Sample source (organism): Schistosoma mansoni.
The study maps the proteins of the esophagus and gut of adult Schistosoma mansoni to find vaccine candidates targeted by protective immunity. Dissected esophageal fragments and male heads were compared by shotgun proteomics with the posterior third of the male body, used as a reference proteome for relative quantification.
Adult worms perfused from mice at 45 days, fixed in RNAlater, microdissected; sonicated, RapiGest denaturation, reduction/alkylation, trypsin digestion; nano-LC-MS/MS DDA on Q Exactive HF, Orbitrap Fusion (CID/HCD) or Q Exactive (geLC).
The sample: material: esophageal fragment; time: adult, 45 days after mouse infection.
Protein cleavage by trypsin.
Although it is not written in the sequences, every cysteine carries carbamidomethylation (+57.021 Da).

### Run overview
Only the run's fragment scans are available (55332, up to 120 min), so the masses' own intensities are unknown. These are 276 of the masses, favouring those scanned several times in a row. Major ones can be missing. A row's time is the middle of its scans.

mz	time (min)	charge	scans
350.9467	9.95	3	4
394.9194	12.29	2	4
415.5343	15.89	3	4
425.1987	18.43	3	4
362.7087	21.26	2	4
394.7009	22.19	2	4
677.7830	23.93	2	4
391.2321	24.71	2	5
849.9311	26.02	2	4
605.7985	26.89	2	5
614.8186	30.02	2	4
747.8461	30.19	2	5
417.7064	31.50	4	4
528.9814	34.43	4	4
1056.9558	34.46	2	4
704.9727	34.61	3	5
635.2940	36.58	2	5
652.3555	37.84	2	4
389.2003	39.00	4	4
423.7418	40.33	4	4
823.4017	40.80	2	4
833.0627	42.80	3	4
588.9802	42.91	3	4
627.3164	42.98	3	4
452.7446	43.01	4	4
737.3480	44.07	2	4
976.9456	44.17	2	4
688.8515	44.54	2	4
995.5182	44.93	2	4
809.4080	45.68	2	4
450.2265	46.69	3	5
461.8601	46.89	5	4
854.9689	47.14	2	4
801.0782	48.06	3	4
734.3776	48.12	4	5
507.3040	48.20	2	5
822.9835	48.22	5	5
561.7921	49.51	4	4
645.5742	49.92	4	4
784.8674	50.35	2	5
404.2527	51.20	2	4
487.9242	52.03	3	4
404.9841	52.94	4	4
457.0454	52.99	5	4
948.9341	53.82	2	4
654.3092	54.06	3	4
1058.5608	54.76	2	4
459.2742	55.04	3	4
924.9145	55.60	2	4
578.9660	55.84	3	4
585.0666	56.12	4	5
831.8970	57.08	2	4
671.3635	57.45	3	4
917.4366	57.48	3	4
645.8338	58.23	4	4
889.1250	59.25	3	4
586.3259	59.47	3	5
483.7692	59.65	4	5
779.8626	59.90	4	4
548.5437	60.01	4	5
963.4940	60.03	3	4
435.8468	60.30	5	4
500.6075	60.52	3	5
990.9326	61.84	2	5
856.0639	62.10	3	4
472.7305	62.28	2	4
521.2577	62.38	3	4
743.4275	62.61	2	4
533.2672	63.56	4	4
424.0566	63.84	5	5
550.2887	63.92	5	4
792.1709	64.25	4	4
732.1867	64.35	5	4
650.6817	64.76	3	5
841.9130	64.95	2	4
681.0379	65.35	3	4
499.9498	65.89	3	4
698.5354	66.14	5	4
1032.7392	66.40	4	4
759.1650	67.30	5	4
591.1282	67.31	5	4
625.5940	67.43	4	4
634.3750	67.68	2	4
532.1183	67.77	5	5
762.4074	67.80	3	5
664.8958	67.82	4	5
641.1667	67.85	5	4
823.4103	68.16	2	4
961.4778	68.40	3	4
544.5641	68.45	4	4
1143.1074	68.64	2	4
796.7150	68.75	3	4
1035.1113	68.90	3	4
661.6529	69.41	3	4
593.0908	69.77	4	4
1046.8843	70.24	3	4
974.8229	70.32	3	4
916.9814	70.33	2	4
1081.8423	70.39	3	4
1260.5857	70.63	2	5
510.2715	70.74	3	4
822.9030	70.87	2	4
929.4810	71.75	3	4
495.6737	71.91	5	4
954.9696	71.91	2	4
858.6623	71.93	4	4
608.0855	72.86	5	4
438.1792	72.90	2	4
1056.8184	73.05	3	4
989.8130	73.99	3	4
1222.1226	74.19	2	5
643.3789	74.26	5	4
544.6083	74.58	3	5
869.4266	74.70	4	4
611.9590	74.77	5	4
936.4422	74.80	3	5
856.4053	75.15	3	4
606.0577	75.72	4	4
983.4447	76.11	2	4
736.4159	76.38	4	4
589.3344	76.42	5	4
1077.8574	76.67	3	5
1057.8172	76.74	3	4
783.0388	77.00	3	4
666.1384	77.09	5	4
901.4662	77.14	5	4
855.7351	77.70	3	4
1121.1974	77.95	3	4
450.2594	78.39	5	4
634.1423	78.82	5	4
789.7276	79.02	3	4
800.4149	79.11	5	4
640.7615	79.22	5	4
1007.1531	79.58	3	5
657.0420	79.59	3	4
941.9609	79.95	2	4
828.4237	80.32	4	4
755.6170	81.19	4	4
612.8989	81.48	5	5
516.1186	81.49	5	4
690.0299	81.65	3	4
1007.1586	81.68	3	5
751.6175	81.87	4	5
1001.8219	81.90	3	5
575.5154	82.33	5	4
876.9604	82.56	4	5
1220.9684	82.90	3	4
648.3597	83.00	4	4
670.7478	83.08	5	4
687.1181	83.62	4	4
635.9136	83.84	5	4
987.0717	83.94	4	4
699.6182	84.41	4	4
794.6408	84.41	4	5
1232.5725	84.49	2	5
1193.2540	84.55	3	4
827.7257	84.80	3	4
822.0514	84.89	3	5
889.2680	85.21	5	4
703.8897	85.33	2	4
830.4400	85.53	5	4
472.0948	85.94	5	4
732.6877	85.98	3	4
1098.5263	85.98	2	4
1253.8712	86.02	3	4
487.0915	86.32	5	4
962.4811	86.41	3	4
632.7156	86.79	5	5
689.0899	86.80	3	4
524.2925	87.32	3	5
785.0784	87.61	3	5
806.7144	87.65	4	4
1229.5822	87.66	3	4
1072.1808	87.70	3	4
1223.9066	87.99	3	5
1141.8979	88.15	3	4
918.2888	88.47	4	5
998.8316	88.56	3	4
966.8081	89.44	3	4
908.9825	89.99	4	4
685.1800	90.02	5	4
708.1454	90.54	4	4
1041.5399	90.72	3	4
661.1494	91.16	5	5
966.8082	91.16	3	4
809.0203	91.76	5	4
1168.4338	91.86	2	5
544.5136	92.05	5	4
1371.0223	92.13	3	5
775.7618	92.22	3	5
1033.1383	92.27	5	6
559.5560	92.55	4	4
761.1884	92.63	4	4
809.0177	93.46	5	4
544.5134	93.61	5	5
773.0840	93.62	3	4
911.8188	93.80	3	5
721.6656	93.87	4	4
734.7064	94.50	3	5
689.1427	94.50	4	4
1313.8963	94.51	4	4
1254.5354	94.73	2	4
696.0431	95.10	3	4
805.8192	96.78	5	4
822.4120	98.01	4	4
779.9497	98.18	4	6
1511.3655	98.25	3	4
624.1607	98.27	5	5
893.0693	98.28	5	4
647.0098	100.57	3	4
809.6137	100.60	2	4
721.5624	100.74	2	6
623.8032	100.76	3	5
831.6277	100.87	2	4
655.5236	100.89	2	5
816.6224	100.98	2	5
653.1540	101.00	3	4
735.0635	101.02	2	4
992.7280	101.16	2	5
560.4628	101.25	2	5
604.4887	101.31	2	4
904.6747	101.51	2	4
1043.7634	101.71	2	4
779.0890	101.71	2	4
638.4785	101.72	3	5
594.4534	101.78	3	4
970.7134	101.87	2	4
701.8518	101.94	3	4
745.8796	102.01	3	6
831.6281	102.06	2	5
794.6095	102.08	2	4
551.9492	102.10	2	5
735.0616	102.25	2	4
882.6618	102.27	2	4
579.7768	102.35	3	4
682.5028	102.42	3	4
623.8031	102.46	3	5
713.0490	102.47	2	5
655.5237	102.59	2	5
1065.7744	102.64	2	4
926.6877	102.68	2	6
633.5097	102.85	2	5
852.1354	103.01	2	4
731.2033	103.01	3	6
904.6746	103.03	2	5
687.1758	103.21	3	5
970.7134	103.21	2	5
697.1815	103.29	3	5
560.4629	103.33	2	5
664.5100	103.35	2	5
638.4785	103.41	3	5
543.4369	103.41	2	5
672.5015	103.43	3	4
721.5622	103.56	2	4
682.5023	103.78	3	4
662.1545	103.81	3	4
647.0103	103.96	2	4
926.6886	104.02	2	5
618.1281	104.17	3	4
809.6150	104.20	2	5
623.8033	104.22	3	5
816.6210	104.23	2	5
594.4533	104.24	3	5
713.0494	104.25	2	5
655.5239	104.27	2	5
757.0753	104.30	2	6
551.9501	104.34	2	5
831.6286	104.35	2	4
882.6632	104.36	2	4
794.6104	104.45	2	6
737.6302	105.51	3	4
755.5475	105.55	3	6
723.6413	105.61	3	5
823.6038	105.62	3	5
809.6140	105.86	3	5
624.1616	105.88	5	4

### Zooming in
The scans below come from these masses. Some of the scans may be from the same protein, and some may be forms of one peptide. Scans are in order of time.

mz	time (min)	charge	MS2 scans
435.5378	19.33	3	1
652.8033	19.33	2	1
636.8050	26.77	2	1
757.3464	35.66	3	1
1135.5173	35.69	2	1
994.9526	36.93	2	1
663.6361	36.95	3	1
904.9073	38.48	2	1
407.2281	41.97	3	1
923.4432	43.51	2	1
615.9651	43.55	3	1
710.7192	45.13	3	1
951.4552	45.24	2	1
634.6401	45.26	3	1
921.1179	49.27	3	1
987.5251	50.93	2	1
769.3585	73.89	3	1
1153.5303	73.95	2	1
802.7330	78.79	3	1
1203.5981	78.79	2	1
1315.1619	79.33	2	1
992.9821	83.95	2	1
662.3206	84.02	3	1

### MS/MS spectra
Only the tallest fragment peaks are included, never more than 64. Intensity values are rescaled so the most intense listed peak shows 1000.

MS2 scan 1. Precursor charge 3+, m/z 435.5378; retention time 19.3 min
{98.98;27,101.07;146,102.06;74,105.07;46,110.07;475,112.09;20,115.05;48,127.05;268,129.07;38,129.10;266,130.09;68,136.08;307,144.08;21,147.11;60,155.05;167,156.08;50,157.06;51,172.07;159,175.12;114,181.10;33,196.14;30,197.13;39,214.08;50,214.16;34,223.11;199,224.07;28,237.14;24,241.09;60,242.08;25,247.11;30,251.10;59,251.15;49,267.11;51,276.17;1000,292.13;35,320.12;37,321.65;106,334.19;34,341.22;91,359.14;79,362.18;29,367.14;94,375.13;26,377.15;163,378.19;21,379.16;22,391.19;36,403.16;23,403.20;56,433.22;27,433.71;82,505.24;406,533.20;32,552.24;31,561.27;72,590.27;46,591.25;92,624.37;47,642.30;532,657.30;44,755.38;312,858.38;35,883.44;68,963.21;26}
Peptide candidates:
  GNSYQLHNDTR (99%)
Peaks accounted for:
{98.98;27 [?],101.07;146 [immonium Q],102.06;74 [?],105.07;46 [?],110.07;475 [immonium H],112.09;20 [immonium R-NH3],115.05;48 [?],127.05;268 [?],129.07;38 [?],129.10;266 [?],130.09;68 [?],136.08;307 [immonium Y],144.08;21 [a2],147.11;60 [?],155.05;167 [b2-NH3],156.08;50 [?],157.06;51 [?],172.07;159 [b2],175.12;114 [y1],181.10;33 [?],196.14;30 [?],197.13;39 [?],214.08;50 [?],214.16;34 [?],223.11;199 [int SY-CO],224.07;28 [?],237.14;24 [?],241.09;60 [b3-H2O],242.08;25 [b3-NH3],247.11;30 [?],251.10;59 [int SY],251.15;49 [int LH],267.11;51 [?],276.17;1000 [y2],292.13;35 [int YQ],320.12;37 [?],321.65;106 [y5^2],334.19;34 [?],341.22;91 [?],359.14;79 [?],362.18;29 [?],367.14;94 [int HND],375.13;26 [?],377.15;163 [?],378.19;21 [y6^2],379.16;22 [int SYQ],391.19;36 [y3],403.16;23 [?],403.20;56 [?],433.22;27 [y7-H2O^2],433.71;82 [y7-NH3^2],505.24;406 [y4],533.20;32 [b5-NH3],552.24;31 [?],561.27;72 [?],590.27;46 [?],591.25;92 [?],624.37;47 [?],642.30;532 [y5],657.30;44 [?],755.38;312 [y6],858.38;35 [?],883.44;68 [y7],963.21;26 [?]}

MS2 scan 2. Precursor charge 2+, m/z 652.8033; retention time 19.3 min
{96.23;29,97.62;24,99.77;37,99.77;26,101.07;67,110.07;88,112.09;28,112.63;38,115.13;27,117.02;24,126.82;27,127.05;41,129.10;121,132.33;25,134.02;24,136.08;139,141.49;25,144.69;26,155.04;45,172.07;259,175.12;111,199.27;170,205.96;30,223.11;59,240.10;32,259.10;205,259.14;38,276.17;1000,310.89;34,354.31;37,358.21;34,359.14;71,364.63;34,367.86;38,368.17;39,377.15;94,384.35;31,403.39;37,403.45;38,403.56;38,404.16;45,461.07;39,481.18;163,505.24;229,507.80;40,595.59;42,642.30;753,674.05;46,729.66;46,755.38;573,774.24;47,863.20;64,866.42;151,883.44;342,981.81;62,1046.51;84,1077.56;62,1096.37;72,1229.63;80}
The same neutral mass as scan 1, in a different charge state and at about the same time. Recurring here: that scan's b2, y1, y2, y4, y5, y6 and y7.
Peptide candidates:
  GNSYQLHNDTR (99%)
Peaks accounted for:
{96.23;29 [?],97.62;24 [?],99.77;37 [?],99.77;26 [?],101.07;67 [immonium Q],110.07;88 [immonium H],112.09;28 [immonium R-NH3],112.63;38 [?],115.13;27 [?],117.02;24 [?],126.82;27 [?],127.05;41 [?],129.10;121 [?],132.33;25 [?],134.02;24 [?],136.08;139 [immonium Y],141.49;25 [?],144.69;26 [?],155.04;45 [b2-NH3],172.07;259 [b2],175.12;111 [y1],199.27;170 [?],205.96;30 [?],223.11;59 [?],240.10;32 [?],259.10;205 [b3],259.14;38 [y2-NH3],276.17;1000 [y2],310.89;34 [?],354.31;37 [?],358.21;34 [?],359.14;71 [?],364.63;34 [?],367.86;38 [?],368.17;39 [?],377.15;94 [?],384.35;31 [?],403.39;37 [?],403.45;38 [?],403.56;38 [?],404.16;45 [b4-H2O],461.07;39 [?],481.18;163 [?],505.24;229 [y4],507.80;40 [?],595.59;42 [?],642.30;753 [y5],674.05;46 [?],729.66;46 [?],755.38;573 [y6],774.24;47 [?],863.20;64 [?],866.42;151 [y7-NH3],883.44;342 [y7],981.81;62 [?],1046.51;84 [y8],1077.56;62 [?],1096.37;72 [?],1229.63;80 [?]}

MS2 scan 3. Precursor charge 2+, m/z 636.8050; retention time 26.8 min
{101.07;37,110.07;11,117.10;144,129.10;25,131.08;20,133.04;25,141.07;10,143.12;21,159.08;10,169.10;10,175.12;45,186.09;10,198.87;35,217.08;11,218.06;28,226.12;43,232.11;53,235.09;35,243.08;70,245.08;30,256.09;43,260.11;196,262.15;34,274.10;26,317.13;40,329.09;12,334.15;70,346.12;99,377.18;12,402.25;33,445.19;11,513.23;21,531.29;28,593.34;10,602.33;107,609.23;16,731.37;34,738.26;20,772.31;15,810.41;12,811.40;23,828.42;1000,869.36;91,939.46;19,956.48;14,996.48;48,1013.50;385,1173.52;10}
Peptide candidates:
  VCGQPEAENLR (99%)
Peaks accounted for:
{101.07;37 [immonium Q],110.07;11 [?],117.10;144 [?],129.10;25 [?],131.08;20 [?],133.04;25 [immonium C(cam)],141.07;10 [?],143.12;21 [?],159.08;10 [?],169.10;10 [?],175.12;45 [y1],186.09;10 [int GQ],198.87;35 [?],217.08;11 [?],218.06;28 [int CG],226.12;43 [int QP],232.11;53 [a2],235.09;35 [?],243.08;70 [?],245.08;30 [?],256.09;43 [?],260.11;196 [b2],262.15;34 [?],274.10;26 [?],317.13;40 [b3],329.09;12 [?],334.15;70 [?],346.12;99 [int CGQ],377.18;12 [?],402.25;33 [y3],445.19;11 [b4],513.23;21 [?],531.29;28 [y4],593.34;10 [?],602.33;107 [y5],609.23;16 [?],731.37;34 [y6],738.26;20 [?],772.31;15 [?],810.41;12 [y7-H2O],811.40;23 [y7-NH3],828.42;1000 [y7],869.36;91 [?],939.46;19 [y8-NH3],956.48;14 [y8],996.48;48 [y9-NH3],1013.50;385 [y9],1173.52;10 [y10]}
Looks chimeric with: ASDEPSGDHDEL/2 at m/z 636.26, with b2 159.08; b3 274.10; y4 513.23; y7 772.31; y8 869.36

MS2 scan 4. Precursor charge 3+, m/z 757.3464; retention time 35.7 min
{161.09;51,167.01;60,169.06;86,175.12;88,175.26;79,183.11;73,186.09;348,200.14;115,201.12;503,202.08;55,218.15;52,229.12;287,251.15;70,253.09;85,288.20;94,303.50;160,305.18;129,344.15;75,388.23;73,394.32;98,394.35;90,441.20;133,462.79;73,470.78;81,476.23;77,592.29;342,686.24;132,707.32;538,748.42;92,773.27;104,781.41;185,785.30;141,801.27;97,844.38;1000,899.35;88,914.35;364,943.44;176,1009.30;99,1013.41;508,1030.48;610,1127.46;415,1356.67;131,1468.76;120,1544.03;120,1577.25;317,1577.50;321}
Peptide candidates:
  VEDCCHLVNISVHDGTESAK (99%)
Peaks accounted for:
{161.09;51 [?],167.01;60 [?],169.06;86 [?],175.12;88 [?],175.26;79 [?],183.11;73 [?],186.09;348 [?],200.14;115 [y2-H2O],201.12;503 [a2],202.08;55 [?],218.15;52 [y2],229.12;287 [b2],251.15;70 [int HL],253.09;85 [int HD],288.20;94 [?],303.50;160 [?],305.18;129 [y3],344.15;75 [b3],388.23;73 [?],394.32;98 [?],394.35;90 [?],441.20;133 [?],462.79;73 [?],470.78;81 [?],476.23;77 [?],592.29;342 [y6],686.24;132 [?],707.32;538 [y7],748.42;92 [?],773.27;104 [a6],781.41;185 [?],785.30;141 [?],801.27;97 [b6],844.38;1000 [y8],899.35;88 [?],914.35;364 [b7],943.44;176 [y9],1009.30;99 [?],1013.41;508 [b8],1030.48;610 [y10],1127.46;415 [b9],1356.67;131 [y13],1468.76;120 [?],1544.03;120 [?],1577.25;317 [?],1577.50;321 [?]}

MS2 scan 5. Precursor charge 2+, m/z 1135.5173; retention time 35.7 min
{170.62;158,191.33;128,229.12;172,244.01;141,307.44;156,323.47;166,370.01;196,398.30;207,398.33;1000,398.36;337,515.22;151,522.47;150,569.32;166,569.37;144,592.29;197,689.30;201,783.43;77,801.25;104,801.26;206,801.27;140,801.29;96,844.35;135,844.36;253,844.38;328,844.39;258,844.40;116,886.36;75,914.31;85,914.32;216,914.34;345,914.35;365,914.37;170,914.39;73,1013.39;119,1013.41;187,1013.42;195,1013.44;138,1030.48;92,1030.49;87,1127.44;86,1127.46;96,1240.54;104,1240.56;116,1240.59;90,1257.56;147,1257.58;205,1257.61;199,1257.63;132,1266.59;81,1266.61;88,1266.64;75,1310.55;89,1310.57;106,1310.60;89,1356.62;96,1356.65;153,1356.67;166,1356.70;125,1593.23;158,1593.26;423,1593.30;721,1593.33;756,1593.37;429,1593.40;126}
The same neutral mass as scan 4, at another charge and at about the same time. Shared peaks include that scan's b6, b7, b8, b9, y6, y8, y10 and y13.
Peptide candidates:
  VEDCCHLVNISVHDGTESAK (90%)
Peaks accounted for:
{170.62;158 [?],191.33;128 [?],229.12;172 [b2],244.01;141 [?],307.44;156 [?],323.47;166 [?],370.01;196 [?],398.30;207 [?],398.33;1000 [?],398.36;337 [?],515.22;151 [?],522.47;150 [?],569.32;166 [?],569.37;144 [?],592.29;197 [y6],689.30;201 [y7-H2O],783.43;77 [?],801.25;104 [?],801.26;206 [b6],801.27;140 [?],801.29;96 [?],844.35;135 [?],844.36;253 [?],844.38;328 [y8],844.39;258 [?],844.40;116 [?],886.36;75 [a7],914.31;85 [?],914.32;216 [?],914.34;345 [?],914.35;365 [b7],914.37;170 [?],914.39;73 [?],1013.39;119 [?],1013.41;187 [?],1013.42;195 [b8],1013.44;138 [y10-NH3],1030.48;92 [y10],1030.49;87 [?],1127.44;86 [?],1127.46;96 [b9],1240.54;104 [b10],1240.56;116 [?],1240.59;90 [y12-NH3],1257.56;147 [?],1257.58;205 [?],1257.61;199 [y12],1257.63;132 [?],1266.59;81 [?],1266.61;88 [?],1266.64;75 [?],1310.55;89 [b11-NH3],1310.57;106 [?],1310.60;89 [?],1356.62;96 [?],1356.65;153 [?],1356.67;166 [y13],1356.70;125 [?],1593.23;158 [?],1593.26;423 [?],1593.30;721 [?],1593.33;756 [?],1593.37;429 [?],1593.40;126 [?]}

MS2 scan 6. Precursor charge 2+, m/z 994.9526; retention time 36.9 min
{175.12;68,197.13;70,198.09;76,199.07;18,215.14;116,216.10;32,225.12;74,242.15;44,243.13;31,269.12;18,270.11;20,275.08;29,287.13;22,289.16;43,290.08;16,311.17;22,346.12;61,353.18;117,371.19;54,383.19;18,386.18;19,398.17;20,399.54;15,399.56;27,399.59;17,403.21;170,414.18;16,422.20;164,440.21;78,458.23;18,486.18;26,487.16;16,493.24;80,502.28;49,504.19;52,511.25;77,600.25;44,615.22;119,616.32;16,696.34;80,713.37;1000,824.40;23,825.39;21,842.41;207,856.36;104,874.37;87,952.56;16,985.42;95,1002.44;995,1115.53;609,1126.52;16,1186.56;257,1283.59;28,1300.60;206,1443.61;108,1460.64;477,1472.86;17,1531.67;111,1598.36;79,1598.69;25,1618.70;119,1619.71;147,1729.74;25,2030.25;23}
Peptide candidates:
  EIQSACNAICEPNVNNR (99%)
Peaks accounted for:
{175.12;68 [y1],197.13;70 [?],198.09;76 [int QS-H2O],199.07;18 [?],215.14;116 [a2],216.10;32 [int QS],225.12;74 [b2-H2O],242.15;44 [int IQ],243.13;31 [b2],269.12;18 [int QSA-H2O],270.11;20 [?],275.08;29 [int CN],287.13;22 [int QSA],289.16;43 [y2],290.08;16 [int CE],311.17;22 [int PNV],346.12;61 [int ACN],353.18;117 [b3-H2O],371.19;54 [b3],383.19;18 [?],386.18;19 [y3-NH3],398.17;20 [?],399.54;15 [?],399.56;27 [?],399.59;17 [?],403.21;170 [y3],414.18;16 [?],422.20;164 [?],440.21;78 [b4-H2O],458.23;18 [b4],486.18;26 [?],487.16;16 [?],493.24;80 [?],502.28;49 [y4],504.19;52 [?],511.25;77 [b5-H2O],600.25;44 [?],615.22;119 [?],616.32;16 [y5],696.34;80 [y6-NH3],713.37;1000 [y6],824.40;23 [y7-H2O],825.39;21 [y7-NH3],842.41;207 [y7],856.36;104 [b8-H2O],874.37;87 [b8],952.56;16 [?],985.42;95 [y8-NH3],1002.44;995 [y8],1115.53;609 [y9],1126.52;16 [?],1186.56;257 [y10],1283.59;28 [y11-NH3],1300.60;206 [y11],1443.61;108 [y12-NH3],1460.64;477 [y12],1472.86;17 [?],1531.67;111 [y13],1598.36;79 [?],1598.69;25 [?],1618.70;119 [y14],1619.71;147 [y14 isotope],1729.74;25 [y15-NH3],2030.25;23 [?]}

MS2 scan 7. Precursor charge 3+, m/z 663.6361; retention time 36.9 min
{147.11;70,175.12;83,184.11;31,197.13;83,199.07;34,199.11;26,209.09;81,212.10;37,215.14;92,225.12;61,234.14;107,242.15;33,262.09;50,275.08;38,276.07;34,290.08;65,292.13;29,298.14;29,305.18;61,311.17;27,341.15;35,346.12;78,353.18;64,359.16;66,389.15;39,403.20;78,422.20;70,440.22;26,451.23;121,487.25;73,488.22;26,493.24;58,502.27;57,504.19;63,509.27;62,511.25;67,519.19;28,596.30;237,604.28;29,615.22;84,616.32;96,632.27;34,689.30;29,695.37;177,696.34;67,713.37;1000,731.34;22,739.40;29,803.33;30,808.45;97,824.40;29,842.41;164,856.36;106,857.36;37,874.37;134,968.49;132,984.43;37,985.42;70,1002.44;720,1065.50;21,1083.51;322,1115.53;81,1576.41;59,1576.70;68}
Same neutral mass as scan 6, in a different charge state and at about the same time. The peaks in common include that scan's y1, y3, y4, y5, y6, y7, y8 and y9.
Peptide candidates:
  EIQSACNAICEPNVNNR (99%)
Peaks accounted for:
{147.11;70 [?],175.12;83 [y1],184.11;31 [int PN-CO],197.13;83 [?],199.07;34 [?],199.11;26 [?],209.09;81 [?],212.10;37 [int PN],215.14;92 [a2],225.12;61 [b2-H2O],234.14;107 [?],242.15;33 [int IQ],262.09;50 [int CE-CO],275.08;38 [int CN],276.07;34 [?],290.08;65 [int CE],292.13;29 [?],298.14;29 [?],305.18;61 [?],311.17;27 [int PNV],341.15;35 [int EPN],346.12;78 [int ACN],353.18;64 [b3-H2O],359.16;66 [?],389.15;39 [?],403.20;78 [y3],422.20;70 [?],440.22;26 [b4-H2O],451.23;121 [?],487.25;73 [?],488.22;26 [?],493.24;58 [?],502.27;57 [y4],504.19;63 [?],509.27;62 [?],511.25;67 [b5-H2O],519.19;28 [?],596.30;237 [?],604.28;29 [?],615.22;84 [?],616.32;96 [y5],632.27;34 [?],689.30;29 [b6],695.37;177 [?],696.34;67 [y6-NH3],713.37;1000 [y6],731.34;22 [?],739.40;29 [?],803.33;30 [b7],808.45;97 [?],824.40;29 [y7-H2O],842.41;164 [y7],856.36;106 [b8-H2O],857.36;37 [?],874.37;134 [b8],968.49;132 [?],984.43;37 [y8-H2O],985.42;70 [y8-NH3],1002.44;720 [y8],1065.50;21 [?],1083.51;322 [?],1115.53;81 [y9],1576.41;59 [?],1576.70;68 [?]}

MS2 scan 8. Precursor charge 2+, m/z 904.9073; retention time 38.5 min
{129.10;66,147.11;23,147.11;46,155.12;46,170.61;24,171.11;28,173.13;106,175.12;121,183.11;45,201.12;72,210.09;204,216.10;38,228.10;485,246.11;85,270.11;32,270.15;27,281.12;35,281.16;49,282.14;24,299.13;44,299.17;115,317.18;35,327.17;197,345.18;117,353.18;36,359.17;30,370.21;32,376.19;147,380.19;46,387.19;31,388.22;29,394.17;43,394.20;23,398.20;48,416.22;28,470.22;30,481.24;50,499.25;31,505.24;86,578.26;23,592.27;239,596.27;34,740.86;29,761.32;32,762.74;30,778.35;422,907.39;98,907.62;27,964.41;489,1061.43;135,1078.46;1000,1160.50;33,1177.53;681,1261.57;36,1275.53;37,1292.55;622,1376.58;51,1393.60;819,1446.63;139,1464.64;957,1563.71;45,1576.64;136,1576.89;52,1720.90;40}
Peptide candidates:
  GSTVATDVNGEWSESNR (99%)
Peaks accounted for:
{129.10;66 [?],147.11;23 [?],147.11;46 [?],155.12;46 [?],170.61;24 [?],171.11;28 [int VA],173.13;106 [int TV-CO],175.12;121 [y1],183.11;45 [int TV-H2O],201.12;72 [int TV],210.09;204 [?],216.10;38 [?],228.10;485 [b3-H2O],246.11;85 [b3],270.11;32 [?],270.15;27 [?],281.12;35 [?],281.16;49 [?],282.14;24 [?],299.13;44 [?],299.17;115 [?],317.18;35 [a4],327.17;197 [b4-H2O],345.18;117 [b4],353.18;36 [?],359.17;30 [y3-NH3],370.21;32 [?],376.19;147 [y3],380.19;46 [?],387.19;31 [int VATD],388.22;29 [a5],394.17;43 [?],394.20;23 [?],398.20;48 [b5-H2O],416.22;28 [b5],470.22;30 [?],481.24;50 [?],499.25;31 [b6-H2O],505.24;86 [y4],578.26;23 [?],592.27;239 [y5],596.27;34 [?],740.86;29 [?],761.32;32 [y6-NH3],762.74;30 [?],778.35;422 [y6],907.39;98 [y7],907.62;27 [?],964.41;489 [y8],1061.43;135 [y9-NH3],1078.46;1000 [y9],1160.50;33 [y10-NH3],1177.53;681 [y10],1261.57;36 [?],1275.53;37 [y11-NH3],1292.55;622 [y11],1376.58;51 [y12-NH3],1393.60;819 [y12],1446.63;139 [y13-H2O],1464.64;957 [y13],1563.71;45 [y14],1576.64;136 [?],1576.89;52 [?],1720.90;40 [?]}

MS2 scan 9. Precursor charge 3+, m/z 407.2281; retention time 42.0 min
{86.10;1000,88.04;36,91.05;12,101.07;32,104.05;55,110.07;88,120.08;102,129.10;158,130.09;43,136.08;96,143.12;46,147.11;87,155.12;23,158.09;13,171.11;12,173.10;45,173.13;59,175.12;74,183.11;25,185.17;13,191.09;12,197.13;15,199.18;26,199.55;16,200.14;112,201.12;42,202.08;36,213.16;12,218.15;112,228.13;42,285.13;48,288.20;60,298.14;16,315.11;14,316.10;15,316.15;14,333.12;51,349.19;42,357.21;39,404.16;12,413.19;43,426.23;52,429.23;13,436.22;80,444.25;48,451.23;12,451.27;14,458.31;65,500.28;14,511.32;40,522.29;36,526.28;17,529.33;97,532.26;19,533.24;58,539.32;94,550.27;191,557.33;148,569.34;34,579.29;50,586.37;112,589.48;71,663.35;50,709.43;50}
Peptide candidates:
  KLDSIINSMAK (99%)
Peaks accounted for:
{86.10;1000 [immonium L/I],88.04;36 [immonium D],91.05;12 [?],101.07;32 [?],104.05;55 [immonium M],110.07;88 [?],120.08;102 [?],129.10;158 [y1-H2O],130.09;43 [y1-NH3],136.08;96 [?],143.12;46 [?],147.11;87 [y1],155.12;23 [?],158.09;13 [?],171.11;12 [?],173.10;45 [?],173.13;59 [?],175.12;74 [?],183.11;25 [?],185.17;13 [?],191.09;12 [?],197.13;15 [?],199.18;26 [?],199.55;16 [?],200.14;112 [y2-H2O],201.12;42 [y2-NH3],202.08;36 [int NS],213.16;12 [?],218.15;112 [y2],228.13;42 [int IN],285.13;48 [?],288.20;60 [?],298.14;16 [int LDS-H2O],315.11;14 [int NSM-H2O],316.10;15 [?],316.15;14 [int LDS],333.12;51 [int NSM],349.19;42 [y3],357.21;39 [b3],404.16;12 [int NSMA],413.19;43 [?],426.23;52 [b4-H2O],429.23;13 [int LDSI],436.22;80 [y4],444.25;48 [b4],451.23;12 [?],451.27;14 [?],458.31;65 [?],500.28;14 [?],511.32;40 [?],522.29;36 [?],526.28;17 [?],529.33;97 [a5],532.26;19 [y5-H2O],533.24;58 [y5-NH3],539.32;94 [b5-H2O],550.27;191 [y5],557.33;148 [b5],569.34;34 [?],579.29;50 [?],586.37;112 [?],589.48;71 [?],663.35;50 [y6],709.43;50 [?]}

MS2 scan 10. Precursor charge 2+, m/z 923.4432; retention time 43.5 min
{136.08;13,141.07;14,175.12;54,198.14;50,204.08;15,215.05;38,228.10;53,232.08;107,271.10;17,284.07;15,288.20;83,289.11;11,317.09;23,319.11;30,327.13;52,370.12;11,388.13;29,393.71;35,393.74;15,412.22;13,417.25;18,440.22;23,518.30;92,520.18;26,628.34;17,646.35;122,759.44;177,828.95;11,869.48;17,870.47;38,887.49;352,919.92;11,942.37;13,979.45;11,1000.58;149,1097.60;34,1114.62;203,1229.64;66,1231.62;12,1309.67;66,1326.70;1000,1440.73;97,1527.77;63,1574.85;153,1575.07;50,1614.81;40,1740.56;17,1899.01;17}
Peptide candidates:
  ACSSNPDNIQLQTELR (99%)
Peaks accounted for:
{136.08;13 [?],141.07;14 [?],175.12;54 [y1],198.14;50 [?],204.08;15 [a2],215.05;38 [?],228.10;53 [?],232.08;107 [b2],271.10;17 [int SSN-H2O],284.07;15 [?],288.20;83 [y2],289.11;11 [int SSN],317.09;23 [?],319.11;30 [b3],327.13;52 [int NPD],370.12;11 [?],388.13;29 [b4-H2O],393.71;35 [?],393.74;15 [?],412.22;13 [?],417.25;18 [y3],440.22;23 [int PDNI],518.30;92 [y4],520.18;26 [b5],628.34;17 [y5-H2O],646.35;122 [y5],759.44;177 [y6],828.95;11 [?],869.48;17 [y7-H2O],870.47;38 [y7-NH3],887.49;352 [y7],919.92;11 [?],942.37;13 [b9-NH3],979.45;11 [?],1000.58;149 [y8],1097.60;34 [y9-NH3],1114.62;203 [y9],1229.64;66 [y10],1231.62;12 [?],1309.67;66 [y11-NH3],1326.70;1000 [y11],1440.73;97 [y12],1527.77;63 [y13],1574.85;153 [?],1575.07;50 [?],1614.81;40 [y14],1740.56;17 [?],1899.01;17 [?]}

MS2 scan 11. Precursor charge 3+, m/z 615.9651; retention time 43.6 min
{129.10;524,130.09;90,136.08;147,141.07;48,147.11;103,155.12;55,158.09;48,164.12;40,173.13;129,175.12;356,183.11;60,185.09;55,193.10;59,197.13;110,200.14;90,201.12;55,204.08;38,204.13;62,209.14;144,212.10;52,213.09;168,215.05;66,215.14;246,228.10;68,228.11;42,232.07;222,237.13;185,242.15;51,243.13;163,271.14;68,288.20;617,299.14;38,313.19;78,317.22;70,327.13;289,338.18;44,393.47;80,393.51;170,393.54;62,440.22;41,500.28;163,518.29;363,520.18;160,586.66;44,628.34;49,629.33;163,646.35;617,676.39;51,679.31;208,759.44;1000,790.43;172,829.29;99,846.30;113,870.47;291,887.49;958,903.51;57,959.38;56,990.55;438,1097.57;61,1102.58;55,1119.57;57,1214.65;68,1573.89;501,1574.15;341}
Same neutral mass as scan 10, at another charge and at about the same time. Recurring here: scan 10's b2, b5, y1, y2, y4, y5, y6 and y7.
Peptide candidates:
  ACSSNPDNIQLQTELR (99%)
Peaks accounted for:
{129.10;524 [?],130.09;90 [?],136.08;147 [?],141.07;48 [?],147.11;103 [?],155.12;55 [?],158.09;48 [y1-NH3],164.12;40 [?],173.13;129 [?],175.12;356 [y1],183.11;60 [?],185.09;55 [int PD-CO],193.10;59 [?],197.13;110 [?],200.14;90 [?],201.12;55 [?],204.08;38 [a2],204.13;62 [?],209.14;144 [?],212.10;52 [int NP],213.09;168 [int PD],215.05;66 [?],215.14;246 [int EL-CO],228.10;68 [?],228.11;42 [?],232.07;222 [b2],237.13;185 [?],242.15;51 [int IQ],243.13;163 [int EL],271.14;68 [?],288.20;617 [y2],299.14;38 [int SNP],313.19;78 [?],317.22;70 [?],327.13;289 [int NPD],338.18;44 [?],393.47;80 [?],393.51;170 [?],393.54;62 [?],440.22;41 [int PDNI],500.28;163 [y4-H2O],518.29;363 [y4],520.18;160 [b5],586.66;44 [?],628.34;49 [y5-H2O],629.33;163 [y5-NH3],646.35;617 [y5],676.39;51 [?],679.31;208 [?],759.44;1000 [y6],790.43;172 [?],829.29;99 [?],846.30;113 [b8],870.47;291 [y7-NH3],887.49;958 [y7],903.51;57 [?],959.38;56 [b9],990.55;438 [?],1097.57;61 [?],1102.58;55 [?],1119.57;57 [?],1214.65;68 [?],1573.89;501 [?],1574.15;341 [?]}

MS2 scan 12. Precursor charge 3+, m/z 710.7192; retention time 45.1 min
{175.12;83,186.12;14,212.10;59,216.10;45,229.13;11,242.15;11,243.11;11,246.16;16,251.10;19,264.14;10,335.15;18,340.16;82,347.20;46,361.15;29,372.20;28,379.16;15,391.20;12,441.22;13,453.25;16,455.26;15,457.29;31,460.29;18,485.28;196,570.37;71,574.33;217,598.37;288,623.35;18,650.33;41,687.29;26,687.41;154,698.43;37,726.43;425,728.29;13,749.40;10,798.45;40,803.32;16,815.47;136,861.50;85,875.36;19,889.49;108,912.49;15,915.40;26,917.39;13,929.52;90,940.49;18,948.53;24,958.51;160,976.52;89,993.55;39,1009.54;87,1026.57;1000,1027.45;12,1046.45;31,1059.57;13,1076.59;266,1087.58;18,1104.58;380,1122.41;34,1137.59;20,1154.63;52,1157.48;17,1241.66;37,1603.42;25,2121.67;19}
Peptide candidates:
  RSQLIQYSQPNQINLTAR (99%)
Peaks accounted for:
{175.12;83 [y1],186.12;14 [?],212.10;59 [int PN],216.10;45 [int SQ],229.13;11 [y2-NH3],242.15;11 [int QL],243.11;11 [int NQ],246.16;16 [y2],251.10;19 [int YS],264.14;10 [?],335.15;18 [?],340.16;82 [int QPN],347.20;46 [y3],361.15;29 [int QYS-H2O],372.20;28 [b3],379.16;15 [int QYS],391.20;12 [?],441.22;13 [?],453.25;16 [int PNQI],455.26;15 [?],457.29;31 [a4],460.29;18 [y4],485.28;196 [b4],570.37;71 [a5],574.33;217 [y5],598.37;288 [b5],623.35;18 [?],650.33;41 [?],687.29;26 [?],687.41;154 [y6],698.43;37 [a6],726.43;425 [b6],728.29;13 [?],749.40;10 [?],798.45;40 [y7-NH3],803.32;16 [?],815.47;136 [y7],861.50;85 [a7],875.36;19 [?],889.49;108 [b7],912.49;15 [y8-NH3],915.40;26 [?],917.39;13 [?],929.52;90 [y8],940.49;18 [?],948.53;24 [a8],958.51;160 [b8-H2O],976.52;89 [b8],993.55;39 [?],1009.54;87 [y9-NH3],1026.57;1000 [y9],1027.45;12 [?],1046.45;31 [?],1059.57;13 [?],1076.59;266 [a9],1087.58;18 [?],1104.58;380 [b9],1122.41;34 [?],1137.59;20 [y10-NH3],1154.63;52 [y10],1157.48;17 [?],1241.66;37 [y11],1603.42;25 [?],2121.67;19 [?]}

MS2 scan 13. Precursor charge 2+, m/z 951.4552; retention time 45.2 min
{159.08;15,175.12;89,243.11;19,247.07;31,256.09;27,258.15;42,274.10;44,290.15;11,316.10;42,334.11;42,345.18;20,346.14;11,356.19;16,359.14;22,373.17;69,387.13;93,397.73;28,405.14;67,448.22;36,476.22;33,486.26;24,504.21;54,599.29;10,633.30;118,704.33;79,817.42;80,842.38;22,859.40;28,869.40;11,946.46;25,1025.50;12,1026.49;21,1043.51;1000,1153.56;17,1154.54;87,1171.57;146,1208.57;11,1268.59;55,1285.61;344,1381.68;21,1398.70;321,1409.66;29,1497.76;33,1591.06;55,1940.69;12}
Peptide candidates:
  MDSAVLNQPELAGQSADR (99%)
Peaks accounted for:
{159.08;15 [int SA],175.12;89 [y1],243.11;19 [int NQ],247.07;31 [b2],256.09;27 [int DSA-H2O],258.15;42 [int SAV],274.10;44 [int DSA],290.15;11 [y2],316.10;42 [b3-H2O],334.11;42 [b3],345.18;20 [?],346.14;11 [?],356.19;16 [int LNQ],359.14;22 [?],373.17;69 [int DSAV],387.13;93 [b4-H2O],397.73;28 [?],405.14;67 [b4],448.22;36 [y4],476.22;33 [a5],486.26;24 [?],504.21;54 [b5],599.29;10 [b6-H2O],633.30;118 [y6],704.33;79 [y7],817.42;80 [y8],842.38;22 [b8-NH3],859.40;28 [b8],869.40;11 [?],946.46;25 [y9],1025.50;12 [y10-H2O],1026.49;21 [y10-NH3],1043.51;1000 [y10],1153.56;17 [y11-H2O],1154.54;87 [y11-NH3],1171.57;146 [y11],1208.57;11 [?],1268.59;55 [y12-NH3],1285.61;344 [y12],1381.68;21 [y13-NH3],1398.70;321 [y13],1409.66;29 [?],1497.76;33 [y14],1591.06;55 [?],1940.69;12 [?]}

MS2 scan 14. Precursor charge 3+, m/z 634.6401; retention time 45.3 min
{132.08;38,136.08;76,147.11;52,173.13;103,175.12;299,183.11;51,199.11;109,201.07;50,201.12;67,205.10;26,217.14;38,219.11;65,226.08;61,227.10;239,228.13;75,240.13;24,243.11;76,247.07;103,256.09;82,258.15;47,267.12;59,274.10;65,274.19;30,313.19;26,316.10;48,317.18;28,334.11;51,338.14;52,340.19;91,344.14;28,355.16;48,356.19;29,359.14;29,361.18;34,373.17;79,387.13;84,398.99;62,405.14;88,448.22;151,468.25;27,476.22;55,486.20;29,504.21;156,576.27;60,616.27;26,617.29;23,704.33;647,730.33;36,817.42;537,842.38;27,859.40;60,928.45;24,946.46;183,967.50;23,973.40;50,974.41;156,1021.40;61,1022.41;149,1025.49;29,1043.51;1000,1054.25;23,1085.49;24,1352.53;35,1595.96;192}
The same neutral mass as scan 13, at another charge and at about the same time. The peaks in common include that scan's b5, b8, y1, y4, y7, y8, y9 and y10.
Peptide candidates:
  MDSAVLNQPELAGQSADR (99%)
Peaks accounted for:
{132.08;38 [?],136.08;76 [?],147.11;52 [?],173.13;103 [?],175.12;299 [y1],183.11;51 [?],199.11;109 [int PE-CO],201.07;50 [?],201.12;67 [?],205.10;26 [?],217.14;38 [?],219.11;65 [?],226.08;61 [?],227.10;239 [int PE],228.13;75 [int LN],240.13;24 [int SAV-H2O],243.11;76 [int NQ],247.07;103 [b2],256.09;82 [int DSA-H2O],258.15;47 [int SAV],267.12;59 [?],274.10;65 [int DSA],274.19;30 [?],313.19;26 [?],316.10;48 [b3-H2O],317.18;28 [?],334.11;51 [b3],338.14;52 [?],340.19;91 [int PEL],344.14;28 [?],355.16;48 [int QPE],356.19;29 [int LNQ],359.14;29 [?],361.18;34 [y3],373.17;79 [int DSAV],387.13;84 [b4-H2O],398.99;62 [?],405.14;88 [b4],448.22;151 [y4],468.25;27 [int QPEL],476.22;55 [a5],486.20;29 [b5-H2O],504.21;156 [b5],576.27;60 [y5],616.27;26 [y6-NH3],617.29;23 [b6],704.33;647 [y7],730.33;36 [?],817.42;537 [y8],842.38;27 [?],859.40;60 [b8],928.45;24 [y9-H2O],946.46;183 [y9],967.50;23 [?],973.40;50 [?],974.41;156 [?],1021.40;61 [?],1022.41;149 [?],1025.49;29 [y10-H2O],1043.51;1000 [y10],1054.25;23 [?],1085.49;24 [b10],1352.53;35 [?],1595.96;192 [?]}

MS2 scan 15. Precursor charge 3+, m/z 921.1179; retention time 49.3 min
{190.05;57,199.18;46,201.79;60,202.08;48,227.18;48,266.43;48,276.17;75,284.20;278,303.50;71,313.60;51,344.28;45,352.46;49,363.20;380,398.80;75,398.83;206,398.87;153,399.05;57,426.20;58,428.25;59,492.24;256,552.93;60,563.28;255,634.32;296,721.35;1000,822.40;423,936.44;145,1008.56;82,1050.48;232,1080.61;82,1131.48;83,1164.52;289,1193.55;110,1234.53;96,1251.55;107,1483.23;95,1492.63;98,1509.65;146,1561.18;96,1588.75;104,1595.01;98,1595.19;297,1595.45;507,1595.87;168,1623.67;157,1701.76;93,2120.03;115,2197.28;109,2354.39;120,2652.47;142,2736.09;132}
Peptide candidates:
  GIIADQNSLIINGSNSNNNTSAAESTR (99%)
Peaks accounted for:
{190.05;57 [?],199.18;46 [int II-CO],201.79;60 [?],202.08;48 [int NS],227.18;48 [int II],266.43;48 [?],276.17;75 [y2],284.20;278 [b3],303.50;71 [?],313.60;51 [?],344.28;45 [?],352.46;49 [?],363.20;380 [y3],398.80;75 [?],398.83;206 [?],398.87;153 [?],399.05;57 [?],426.20;58 [?],428.25;59 [int NSLI],492.24;256 [y4],552.93;60 [?],563.28;255 [y5],634.32;296 [y6],721.35;1000 [y7],822.40;423 [y8],936.44;145 [y9],1008.56;82 [?],1050.48;232 [y10],1080.61;82 [?],1131.48;83 [?],1164.52;289 [y11],1193.55;110 [?],1234.53;96 [y12-NH3],1251.55;107 [y12],1483.23;95 [?],1492.63;98 [y15-NH3],1509.65;146 [y15],1561.18;96 [?],1588.75;104 [?],1595.01;98 [?],1595.19;297 [?],1595.45;507 [?],1595.87;168 [?],1623.67;157 [y16],1701.76;93 [?],2120.03;115 [?],2197.28;109 [?],2354.39;120 [?],2652.47;142 [?],2736.09;132 [?]}

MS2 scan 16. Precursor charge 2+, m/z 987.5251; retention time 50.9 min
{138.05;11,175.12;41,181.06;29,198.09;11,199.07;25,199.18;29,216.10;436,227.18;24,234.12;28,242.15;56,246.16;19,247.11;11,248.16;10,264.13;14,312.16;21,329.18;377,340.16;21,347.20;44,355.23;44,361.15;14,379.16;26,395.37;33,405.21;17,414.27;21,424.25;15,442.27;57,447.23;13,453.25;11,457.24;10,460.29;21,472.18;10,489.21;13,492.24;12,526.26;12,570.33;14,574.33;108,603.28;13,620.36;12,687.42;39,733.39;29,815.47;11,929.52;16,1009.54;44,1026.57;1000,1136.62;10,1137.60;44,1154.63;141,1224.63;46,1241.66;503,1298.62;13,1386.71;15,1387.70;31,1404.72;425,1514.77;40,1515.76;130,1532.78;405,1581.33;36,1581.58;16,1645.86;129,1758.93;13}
Against scan 12, this peptide measures about 156.10 Da lighter. Recurring here: scan 12's y4, y5, y6, y7, y8, y9, y10 and y11. Shifted by that mass: that scan's b3 to 216.10 (b2 here), b4 to 329.18 (b3 here), b5 to 442.27 (b4 here), b6 to 570.33 (b5 here), b7 to 733.39 (b6 here).
Peptide candidates:
  SQLIQYSQPNQINLTAR (99%)
Peaks accounted for:
{138.05;11 [?],175.12;41 [y1],181.06;29 [?],198.09;11 [b2-H2O],199.07;25 [b2-NH3],199.18;29 [int LI-CO],216.10;436 [b2],227.18;24 [int LI],234.12;28 [?],242.15;56 [int QL],246.16;19 [y2],247.11;11 [?],248.16;10 [?],264.13;14 [?],312.16;21 [b3-NH3],329.18;377 [b3],340.16;21 [int QPN],347.20;44 [y3],355.23;44 [int QLI],361.15;14 [int QYS-H2O],379.16;26 [int QYS],395.37;33 [?],405.21;17 [int IQY],414.27;21 [a4],424.25;15 [b4-H2O],442.27;57 [b4],447.23;13 [?],453.25;11 [int PNQI],457.24;10 [?],460.29;21 [y4],472.18;10 [?],489.21;13 [?],492.24;12 [int IQYS],526.26;12 [?],570.33;14 [b5],574.33;108 [y5],603.28;13 [?],620.36;12 [?],687.42;39 [y6],733.39;29 [b6],815.47;11 [y7],929.52;16 [y8],1009.54;44 [y9-NH3],1026.57;1000 [y9],1136.62;10 [y10-H2O],1137.60;44 [y10-NH3],1154.63;141 [y10],1224.63;46 [y11-NH3],1241.66;503 [y11],1298.62;13 [?],1386.71;15 [y12-H2O],1387.70;31 [y12-NH3],1404.72;425 [y12],1514.77;40 [b13],1515.76;130 [y13-NH3],1532.78;405 [y13],1581.33;36 [?],1581.58;16 [?],1645.86;129 [y14],1758.93;13 [?]}

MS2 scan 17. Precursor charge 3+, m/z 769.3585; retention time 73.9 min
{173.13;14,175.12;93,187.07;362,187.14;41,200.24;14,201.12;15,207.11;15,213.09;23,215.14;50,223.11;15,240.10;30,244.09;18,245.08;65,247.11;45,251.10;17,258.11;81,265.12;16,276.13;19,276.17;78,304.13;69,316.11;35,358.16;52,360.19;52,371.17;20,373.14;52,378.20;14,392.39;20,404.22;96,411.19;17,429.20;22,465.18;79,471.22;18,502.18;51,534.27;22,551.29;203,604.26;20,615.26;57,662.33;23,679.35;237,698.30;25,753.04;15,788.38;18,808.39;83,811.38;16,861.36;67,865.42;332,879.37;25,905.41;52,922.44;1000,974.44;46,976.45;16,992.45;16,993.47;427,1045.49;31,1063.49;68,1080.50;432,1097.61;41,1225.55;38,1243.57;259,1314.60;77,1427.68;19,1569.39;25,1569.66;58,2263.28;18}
Peptide candidates:
  DAADELYTLAYSAGGEQFQTR (99%)
Peaks accounted for:
{173.13;14 [?],175.12;93 [y1],187.07;362 [b2],187.14;41 [int TL-CO],200.24;14 [?],201.12;15 [?],207.11;15 [?],213.09;23 [?],215.14;50 [int TL],223.11;15 [int YS-CO],240.10;30 [b3-H2O],244.09;18 [int GGE],245.08;65 [int DE],247.11;45 [int YT-H2O],251.10;17 [int YS],258.11;81 [b3],265.12;16 [int YT],276.13;19 [int QF],276.17;78 [y2],304.13;69 [?],316.11;35 [int ADE],358.16;52 [int DEL],360.19;52 [int LYT-H2O],371.17;20 [?],373.14;52 [b4],378.20;14 [int LYT],392.39;20 [?],404.22;96 [y3],411.19;17 [?],429.20;22 [int ADEL],465.18;79 [?],471.22;18 [?],502.18;51 [b5],534.27;22 [y4-NH3],551.29;203 [y4],604.26;20 [?],615.26;57 [b6],662.33;23 [y5-NH3],679.35;237 [y5],698.30;25 [?],753.04;15 [?],788.38;18 [?],808.39;83 [y6],811.38;16 [?],861.36;67 [b8-H2O],865.42;332 [y7],879.37;25 [b8],905.41;52 [y8-NH3],922.44;1000 [y8],974.44;46 [b9-H2O],976.45;16 [y9-NH3],992.45;16 [b9],993.47;427 [y9],1045.49;31 [b10-H2O],1063.49;68 [b10],1080.50;432 [y10],1097.61;41 [?],1225.55;38 [y11-H2O],1243.57;259 [y11],1314.60;77 [y12],1427.68;19 [?],1569.39;25 [?],1569.66;58 [?],2263.28;18 [?]}

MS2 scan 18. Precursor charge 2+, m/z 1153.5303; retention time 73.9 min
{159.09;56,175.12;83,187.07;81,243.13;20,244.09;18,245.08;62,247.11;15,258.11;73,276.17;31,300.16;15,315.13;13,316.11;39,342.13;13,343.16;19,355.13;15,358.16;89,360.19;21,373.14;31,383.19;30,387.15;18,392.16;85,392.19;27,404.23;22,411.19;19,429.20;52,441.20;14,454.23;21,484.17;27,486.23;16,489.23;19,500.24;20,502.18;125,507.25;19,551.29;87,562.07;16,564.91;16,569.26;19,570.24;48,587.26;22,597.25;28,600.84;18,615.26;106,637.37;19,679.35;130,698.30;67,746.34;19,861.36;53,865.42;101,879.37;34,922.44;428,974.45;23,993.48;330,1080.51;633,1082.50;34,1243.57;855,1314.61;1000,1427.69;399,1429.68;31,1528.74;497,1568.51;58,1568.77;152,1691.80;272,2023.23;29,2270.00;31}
Same neutral mass as scan 17, at another charge and at about the same time. Shared peaks include scan 17's y4, y5, y7, y8, y9, y10, y11 and y12.
Peptide candidates:
  DAADELYTLAYSAGGEQFQTR (99%)
Peaks accounted for:
{159.09;56 [?],175.12;83 [y1],187.07;81 [b2],243.13;20 [int EL],244.09;18 [int GGE],245.08;62 [int DE],247.11;15 [?],258.11;73 [b3],276.17;31 [y2],300.16;15 [?],315.13;13 [int GEQ],316.11;39 [int ADE],342.13;13 [?],343.16;19 [?],355.13;15 [b4-H2O],358.16;89 [int DEL],360.19;21 [?],373.14;31 [b4],383.19;30 [?],387.15;18 [int AADE],392.16;85 [?],392.19;27 [?],404.23;22 [y3],411.19;19 [?],429.20;52 [int ADEL],441.20;14 [?],454.23;21 [?],484.17;27 [b5-H2O],486.23;16 [?],489.23;19 [?],500.24;20 [?],502.18;125 [b5],507.25;19 [int ELYT],551.29;87 [y4],562.07;16 [?],564.91;16 [?],569.26;19 [?],570.24;48 [?],587.26;22 [a6],597.25;28 [b6-H2O],600.84;18 [?],615.26;106 [b6],637.37;19 [?],679.35;130 [y5],698.30;67 [?],746.34;19 [?],861.36;53 [b8-H2O],865.42;101 [y7],879.37;34 [b8],922.44;428 [y8],974.45;23 [b9-H2O],993.48;330 [y9],1080.51;633 [y10],1082.50;34 [?],1243.57;855 [y11],1314.61;1000 [y12],1427.69;399 [y13],1429.68;31 [?],1528.74;497 [y14],1568.51;58 [?],1568.77;152 [?],1691.80;272 [y15],2023.23;29 [?],2270.00;31 [?]}

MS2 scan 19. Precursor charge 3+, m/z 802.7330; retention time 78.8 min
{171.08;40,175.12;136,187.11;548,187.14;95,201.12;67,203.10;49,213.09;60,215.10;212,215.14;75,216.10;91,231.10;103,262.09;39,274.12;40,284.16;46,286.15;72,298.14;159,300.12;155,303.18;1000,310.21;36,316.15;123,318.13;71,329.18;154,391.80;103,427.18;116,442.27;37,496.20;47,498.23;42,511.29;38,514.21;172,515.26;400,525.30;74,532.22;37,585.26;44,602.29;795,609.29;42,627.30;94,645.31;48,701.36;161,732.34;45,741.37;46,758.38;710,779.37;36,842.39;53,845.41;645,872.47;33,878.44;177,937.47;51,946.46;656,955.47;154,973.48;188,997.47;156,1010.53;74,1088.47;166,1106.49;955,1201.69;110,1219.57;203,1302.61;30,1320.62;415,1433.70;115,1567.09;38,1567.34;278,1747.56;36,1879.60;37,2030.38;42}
Peptide candidates:
  DVTESISQLLTICTSGVSPDQR (99%)
Peaks accounted for:
{171.08;40 [?],175.12;136 [y1],187.11;548 [a2],187.14;95 [int LT-CO],201.12;67 [int VT],203.10;49 [int TE-CO],213.09;60 [int PD],215.10;212 [b2],215.14;75 [int LT],216.10;91 [int SQ],231.10;103 [int TE],262.09;39 [int CT],274.12;40 [int IC],284.16;46 [int VSP],286.15;72 [y2-NH3],298.14;159 [b3-H2O],300.12;155 [int SPD],303.18;1000 [y2],310.21;36 [?],316.15;123 [b3],318.13;71 [int TES],329.18;154 [int ISQ],391.80;103 [?],427.18;116 [b4-H2O],442.27;37 [int ISQL],496.20;47 [?],498.23;42 [y4-NH3],511.29;38 [?],514.21;172 [b5-H2O],515.26;400 [y4],525.30;74 [?],532.22;37 [b5],585.26;44 [y5-NH3],602.29;795 [y5],609.29;42 [?],627.30;94 [b6-H2O],645.31;48 [b6],701.36;161 [y6],732.34;45 [b7],741.37;46 [?],758.38;710 [y7],779.37;36 [?],842.39;53 [b8-H2O],845.41;645 [y8],872.47;33 [?],878.44;177 [?],937.47;51 [?],946.46;656 [y9],955.47;154 [b9-H2O],973.48;188 [b9],997.47;156 [?],1010.53;74 [?],1088.47;166 [y10-H2O],1106.49;955 [y10],1201.69;110 [?],1219.57;203 [y11],1302.61;30 [y12-H2O],1320.62;415 [y12],1433.70;115 [y13],1567.09;38 [?],1567.34;278 [?],1747.56;36 [?],1879.60;37 [?],2030.38;42 [?]}

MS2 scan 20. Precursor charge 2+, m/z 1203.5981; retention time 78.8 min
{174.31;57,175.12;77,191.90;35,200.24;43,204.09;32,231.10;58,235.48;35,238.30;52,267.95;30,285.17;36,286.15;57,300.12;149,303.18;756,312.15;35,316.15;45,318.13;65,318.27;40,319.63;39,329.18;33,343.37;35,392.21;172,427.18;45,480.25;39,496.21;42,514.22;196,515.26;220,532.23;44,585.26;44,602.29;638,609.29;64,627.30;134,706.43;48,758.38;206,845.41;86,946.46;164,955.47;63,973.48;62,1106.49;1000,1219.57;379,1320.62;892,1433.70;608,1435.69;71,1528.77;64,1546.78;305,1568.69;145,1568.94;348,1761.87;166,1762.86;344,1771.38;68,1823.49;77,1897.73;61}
The same neutral mass as scan 19, at another charge and at about the same time. Shared peaks include that scan's y5, y7, y8, y9, y10, y11, y12 and y13.
Peptide candidates:
  DVTESISQLLTICTSGVSPDQR (99%)
Peaks accounted for:
{174.31;57 [?],175.12;77 [y1],191.90;35 [?],200.24;43 [?],204.09;32 [?],231.10;58 [int TE],235.48;35 [?],238.30;52 [?],267.95;30 [?],285.17;36 [y2-H2O],286.15;57 [y2-NH3],300.12;149 [int SPD],303.18;756 [y2],312.15;35 [?],316.15;45 [b3],318.13;65 [int TES],318.27;40 [?],319.63;39 [?],329.18;33 [int ISQ],343.37;35 [?],392.21;172 [?],427.18;45 [b4-H2O],480.25;39 [?],496.21;42 [?],514.22;196 [b5-H2O],515.26;220 [y4],532.23;44 [b5],585.26;44 [y5-NH3],602.29;638 [y5],609.29;64 [?],627.30;134 [b6-H2O],706.43;48 [?],758.38;206 [y7],845.41;86 [y8],946.46;164 [y9],955.47;63 [b9-H2O],973.48;62 [b9],1106.49;1000 [y10],1219.57;379 [y11],1320.62;892 [y12],1433.70;608 [y13],1435.69;71 [?],1528.77;64 [y14-H2O],1546.78;305 [y14],1568.69;145 [?],1568.94;348 [?],1761.87;166 [y16],1762.86;344 [y16 isotope],1771.38;68 [?],1823.49;77 [?],1897.73;61 [?]}

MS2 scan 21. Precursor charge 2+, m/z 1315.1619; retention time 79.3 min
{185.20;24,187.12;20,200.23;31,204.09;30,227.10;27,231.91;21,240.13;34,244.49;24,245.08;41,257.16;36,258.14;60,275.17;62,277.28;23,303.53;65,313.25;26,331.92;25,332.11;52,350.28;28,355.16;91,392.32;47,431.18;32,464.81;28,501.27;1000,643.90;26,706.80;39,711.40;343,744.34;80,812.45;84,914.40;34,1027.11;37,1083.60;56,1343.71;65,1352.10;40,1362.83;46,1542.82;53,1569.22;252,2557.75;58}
Peptide candidates:
  LSDEVAEIETSLMQGTLTPIPEQK (90%)
Peaks accounted for:
{185.20;24 [?],187.12;20 [?],200.23;31 [?],204.09;30 [?],227.10;27 [int PE],231.91;21 [?],240.13;34 [?],244.49;24 [?],245.08;41 [int DE],257.16;36 [y2-H2O],258.14;60 [y2-NH3],275.17;62 [y2],277.28;23 [?],303.53;65 [?],313.25;26 [?],331.92;25 [?],332.11;52 [int SDE],350.28;28 [?],355.16;91 [int PEQ],392.32;47 [?],431.18;32 [int SDEV],464.81;28 [?],501.27;1000 [y4],643.90;26 [?],706.80;39 [?],711.40;343 [y6],744.34;80 [b7],812.45;84 [y7],914.40;34 [?],1027.11;37 [?],1083.60;56 [y10],1343.71;65 [?],1352.10;40 [?],1362.83;46 [?],1542.82;53 [y14],1569.22;252 [?],2557.75;58 [?]}

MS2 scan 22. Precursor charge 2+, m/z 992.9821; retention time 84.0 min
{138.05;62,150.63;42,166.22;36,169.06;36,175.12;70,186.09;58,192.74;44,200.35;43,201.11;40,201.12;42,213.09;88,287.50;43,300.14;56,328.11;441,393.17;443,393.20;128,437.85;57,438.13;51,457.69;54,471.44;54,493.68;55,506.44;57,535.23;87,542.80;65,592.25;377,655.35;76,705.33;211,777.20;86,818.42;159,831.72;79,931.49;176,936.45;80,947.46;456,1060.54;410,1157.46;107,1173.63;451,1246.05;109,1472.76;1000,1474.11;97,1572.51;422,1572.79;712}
Peptide candidates:
  ANPDDPMALLELIGACER (99%)
Peaks accounted for:
{138.05;62 [?],150.63;42 [?],166.22;36 [?],169.06;36 [b2-NH3],175.12;70 [y1],186.09;58 [b2],192.74;44 [?],200.35;43 [?],201.11;40 [?],201.12;42 [?],213.09;88 [int PD],287.50;43 [?],300.14;56 [int PMA],328.11;441 [int PDD],393.17;443 [?],393.20;128 [?],437.85;57 [?],438.13;51 [?],457.69;54 [?],471.44;54 [?],493.68;55 [?],506.44;57 [?],535.23;87 [y4],542.80;65 [?],592.25;377 [y5],655.35;76 [int PMALLE],705.33;211 [y6],777.20;86 [?],818.42;159 [y7],831.72;79 [?],931.49;176 [?],936.45;80 [?],947.46;456 [y8],1060.54;410 [y9],1157.46;107 [?],1173.63;451 [y10],1246.05;109 [?],1472.76;1000 [y13],1474.11;97 [?],1572.51;422 [?],1572.79;712 [?]}

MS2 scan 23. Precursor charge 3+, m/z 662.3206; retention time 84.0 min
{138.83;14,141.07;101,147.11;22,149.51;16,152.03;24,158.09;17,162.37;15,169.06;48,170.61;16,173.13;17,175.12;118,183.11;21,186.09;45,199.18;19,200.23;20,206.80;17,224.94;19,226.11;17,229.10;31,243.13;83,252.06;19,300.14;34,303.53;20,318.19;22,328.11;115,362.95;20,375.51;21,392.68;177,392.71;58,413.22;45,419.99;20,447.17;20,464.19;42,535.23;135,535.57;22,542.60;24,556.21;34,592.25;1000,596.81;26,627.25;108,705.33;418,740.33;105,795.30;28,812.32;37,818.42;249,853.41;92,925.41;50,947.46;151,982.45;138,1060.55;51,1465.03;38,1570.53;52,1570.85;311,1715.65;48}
Same neutral mass as scan 22, in a different charge state and at about the same time. Shared peaks include that scan's b2, y1, y4, y5, y6, y7, y8 and y9.
Peptide candidates:
  ANPDDPMALLELIGACER (99%)
Peaks accounted for:
{138.83;14 [?],141.07;101 [?],147.11;22 [?],149.51;16 [?],152.03;24 [?],158.09;17 [a2],162.37;15 [?],169.06;48 [b2-NH3],170.61;16 [?],173.13;17 [?],175.12;118 [y1],183.11;21 [?],186.09;45 [b2],199.18;19 [?],200.23;20 [?],206.80;17 [?],224.94;19 [?],226.11;17 [?],229.10;31 [int PM],243.13;83 [int LE],252.06;19 [?],300.14;34 [int PMA],303.53;20 [?],318.19;22 [?],328.11;115 [int PDD],362.95;20 [?],375.51;21 [?],392.68;177 [?],392.71;58 [?],413.22;45 [int PMAL],419.99;20 [?],447.17;20 [y3-NH3],464.19;42 [y3],535.23;135 [y4],535.57;22 [?],542.60;24 [?],556.21;34 [int PDDPM],592.25;1000 [y5],596.81;26 [?],627.25;108 [int PDDPMA],705.33;418 [y6],740.33;105 [?],795.30;28 [b8-NH3],812.32;37 [b8],818.42;249 [y7],853.41;92 [?],925.41;50 [b9],947.46;151 [y8],982.45;138 [?],1060.55;51 [y9],1465.03;38 [?],1570.53;52 [?],1570.85;311 [?],1715.65;48 [?]}

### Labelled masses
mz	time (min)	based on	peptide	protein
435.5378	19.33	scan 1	GNSYQLHNDTR	Putative talin (G4V654)
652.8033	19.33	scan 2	GNSYQLHNDTR	Putative talin (G4V654)
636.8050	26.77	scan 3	VCGQPEAENLR	Putative talin (G4V654)
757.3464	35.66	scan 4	VEDCCHLVNISVHDGTESAK	Putative talin (G4V654)
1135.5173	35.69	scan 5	VEDCCHLVNISVHDGTESAK	Putative talin (G4V654)
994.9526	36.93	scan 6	EIQSACNAICEPNVNNR	Putative talin (G4V654)
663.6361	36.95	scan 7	EIQSACNAICEPNVNNR	Putative talin (G4V654)
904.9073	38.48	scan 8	GSTVATDVNGEWSESNR	Putative talin (G4V654)
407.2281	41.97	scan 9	KLDSIINSMAK	Putative talin (G4V654)
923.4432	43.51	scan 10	ACSSNPDNIQLQTELR	Putative talin (G4V654)
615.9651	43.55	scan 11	ACSSNPDNIQLQTELR	Putative talin (G4V654)
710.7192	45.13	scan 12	RSQLIQYSQPNQINLTAR	Putative talin (G4V654)
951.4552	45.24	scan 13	MDSAVLNQPELAGQSADR	Putative talin (G4V654)
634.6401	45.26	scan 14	MDSAVLNQPELAGQSADR	Putative talin (G4V654)
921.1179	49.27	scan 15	GIIADQNSLIINGSNSNNNTSAAESTR	Putative talin (G4V654)
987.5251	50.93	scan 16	SQLIQYSQPNQINLTAR	Putative talin (G4V654)
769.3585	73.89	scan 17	DAADELYTLAYSAGGEQFQTR	Putative talin (G4V654)
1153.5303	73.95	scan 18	DAADELYTLAYSAGGEQFQTR	Putative talin (G4V654)
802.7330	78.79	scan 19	DVTESISQLLTICTSGVSPDQR	Putative talin (G4V654)
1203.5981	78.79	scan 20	DVTESISQLLTICTSGVSPDQR	Putative talin (G4V654)
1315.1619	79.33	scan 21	LSDEVAEIETSLMQGTLTPIPEQK	Putative talin (G4V654)
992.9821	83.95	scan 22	ANPDDPMALLELIGACER	Putative talin (G4V654)
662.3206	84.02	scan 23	ANPDDPMALLELIGACER	Putative talin (G4V654)

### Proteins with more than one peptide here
- Scans 1, 2, 3, 4, 5, 6, 7, 8, 9, 10, 11, 12, 13, 14, 15, 16, 17, 18, 19, 20, 21, 22 and 23: 15 peptides of Putative talin (G4V654). These scans cover residues 1029-1065, 1097-1107, 1125-1142, 1210-1282, 1296-1322, 1400-1417, 1517-1527, 1536-1557, 1684-1700 and 1755-1771 of its 2917 residues.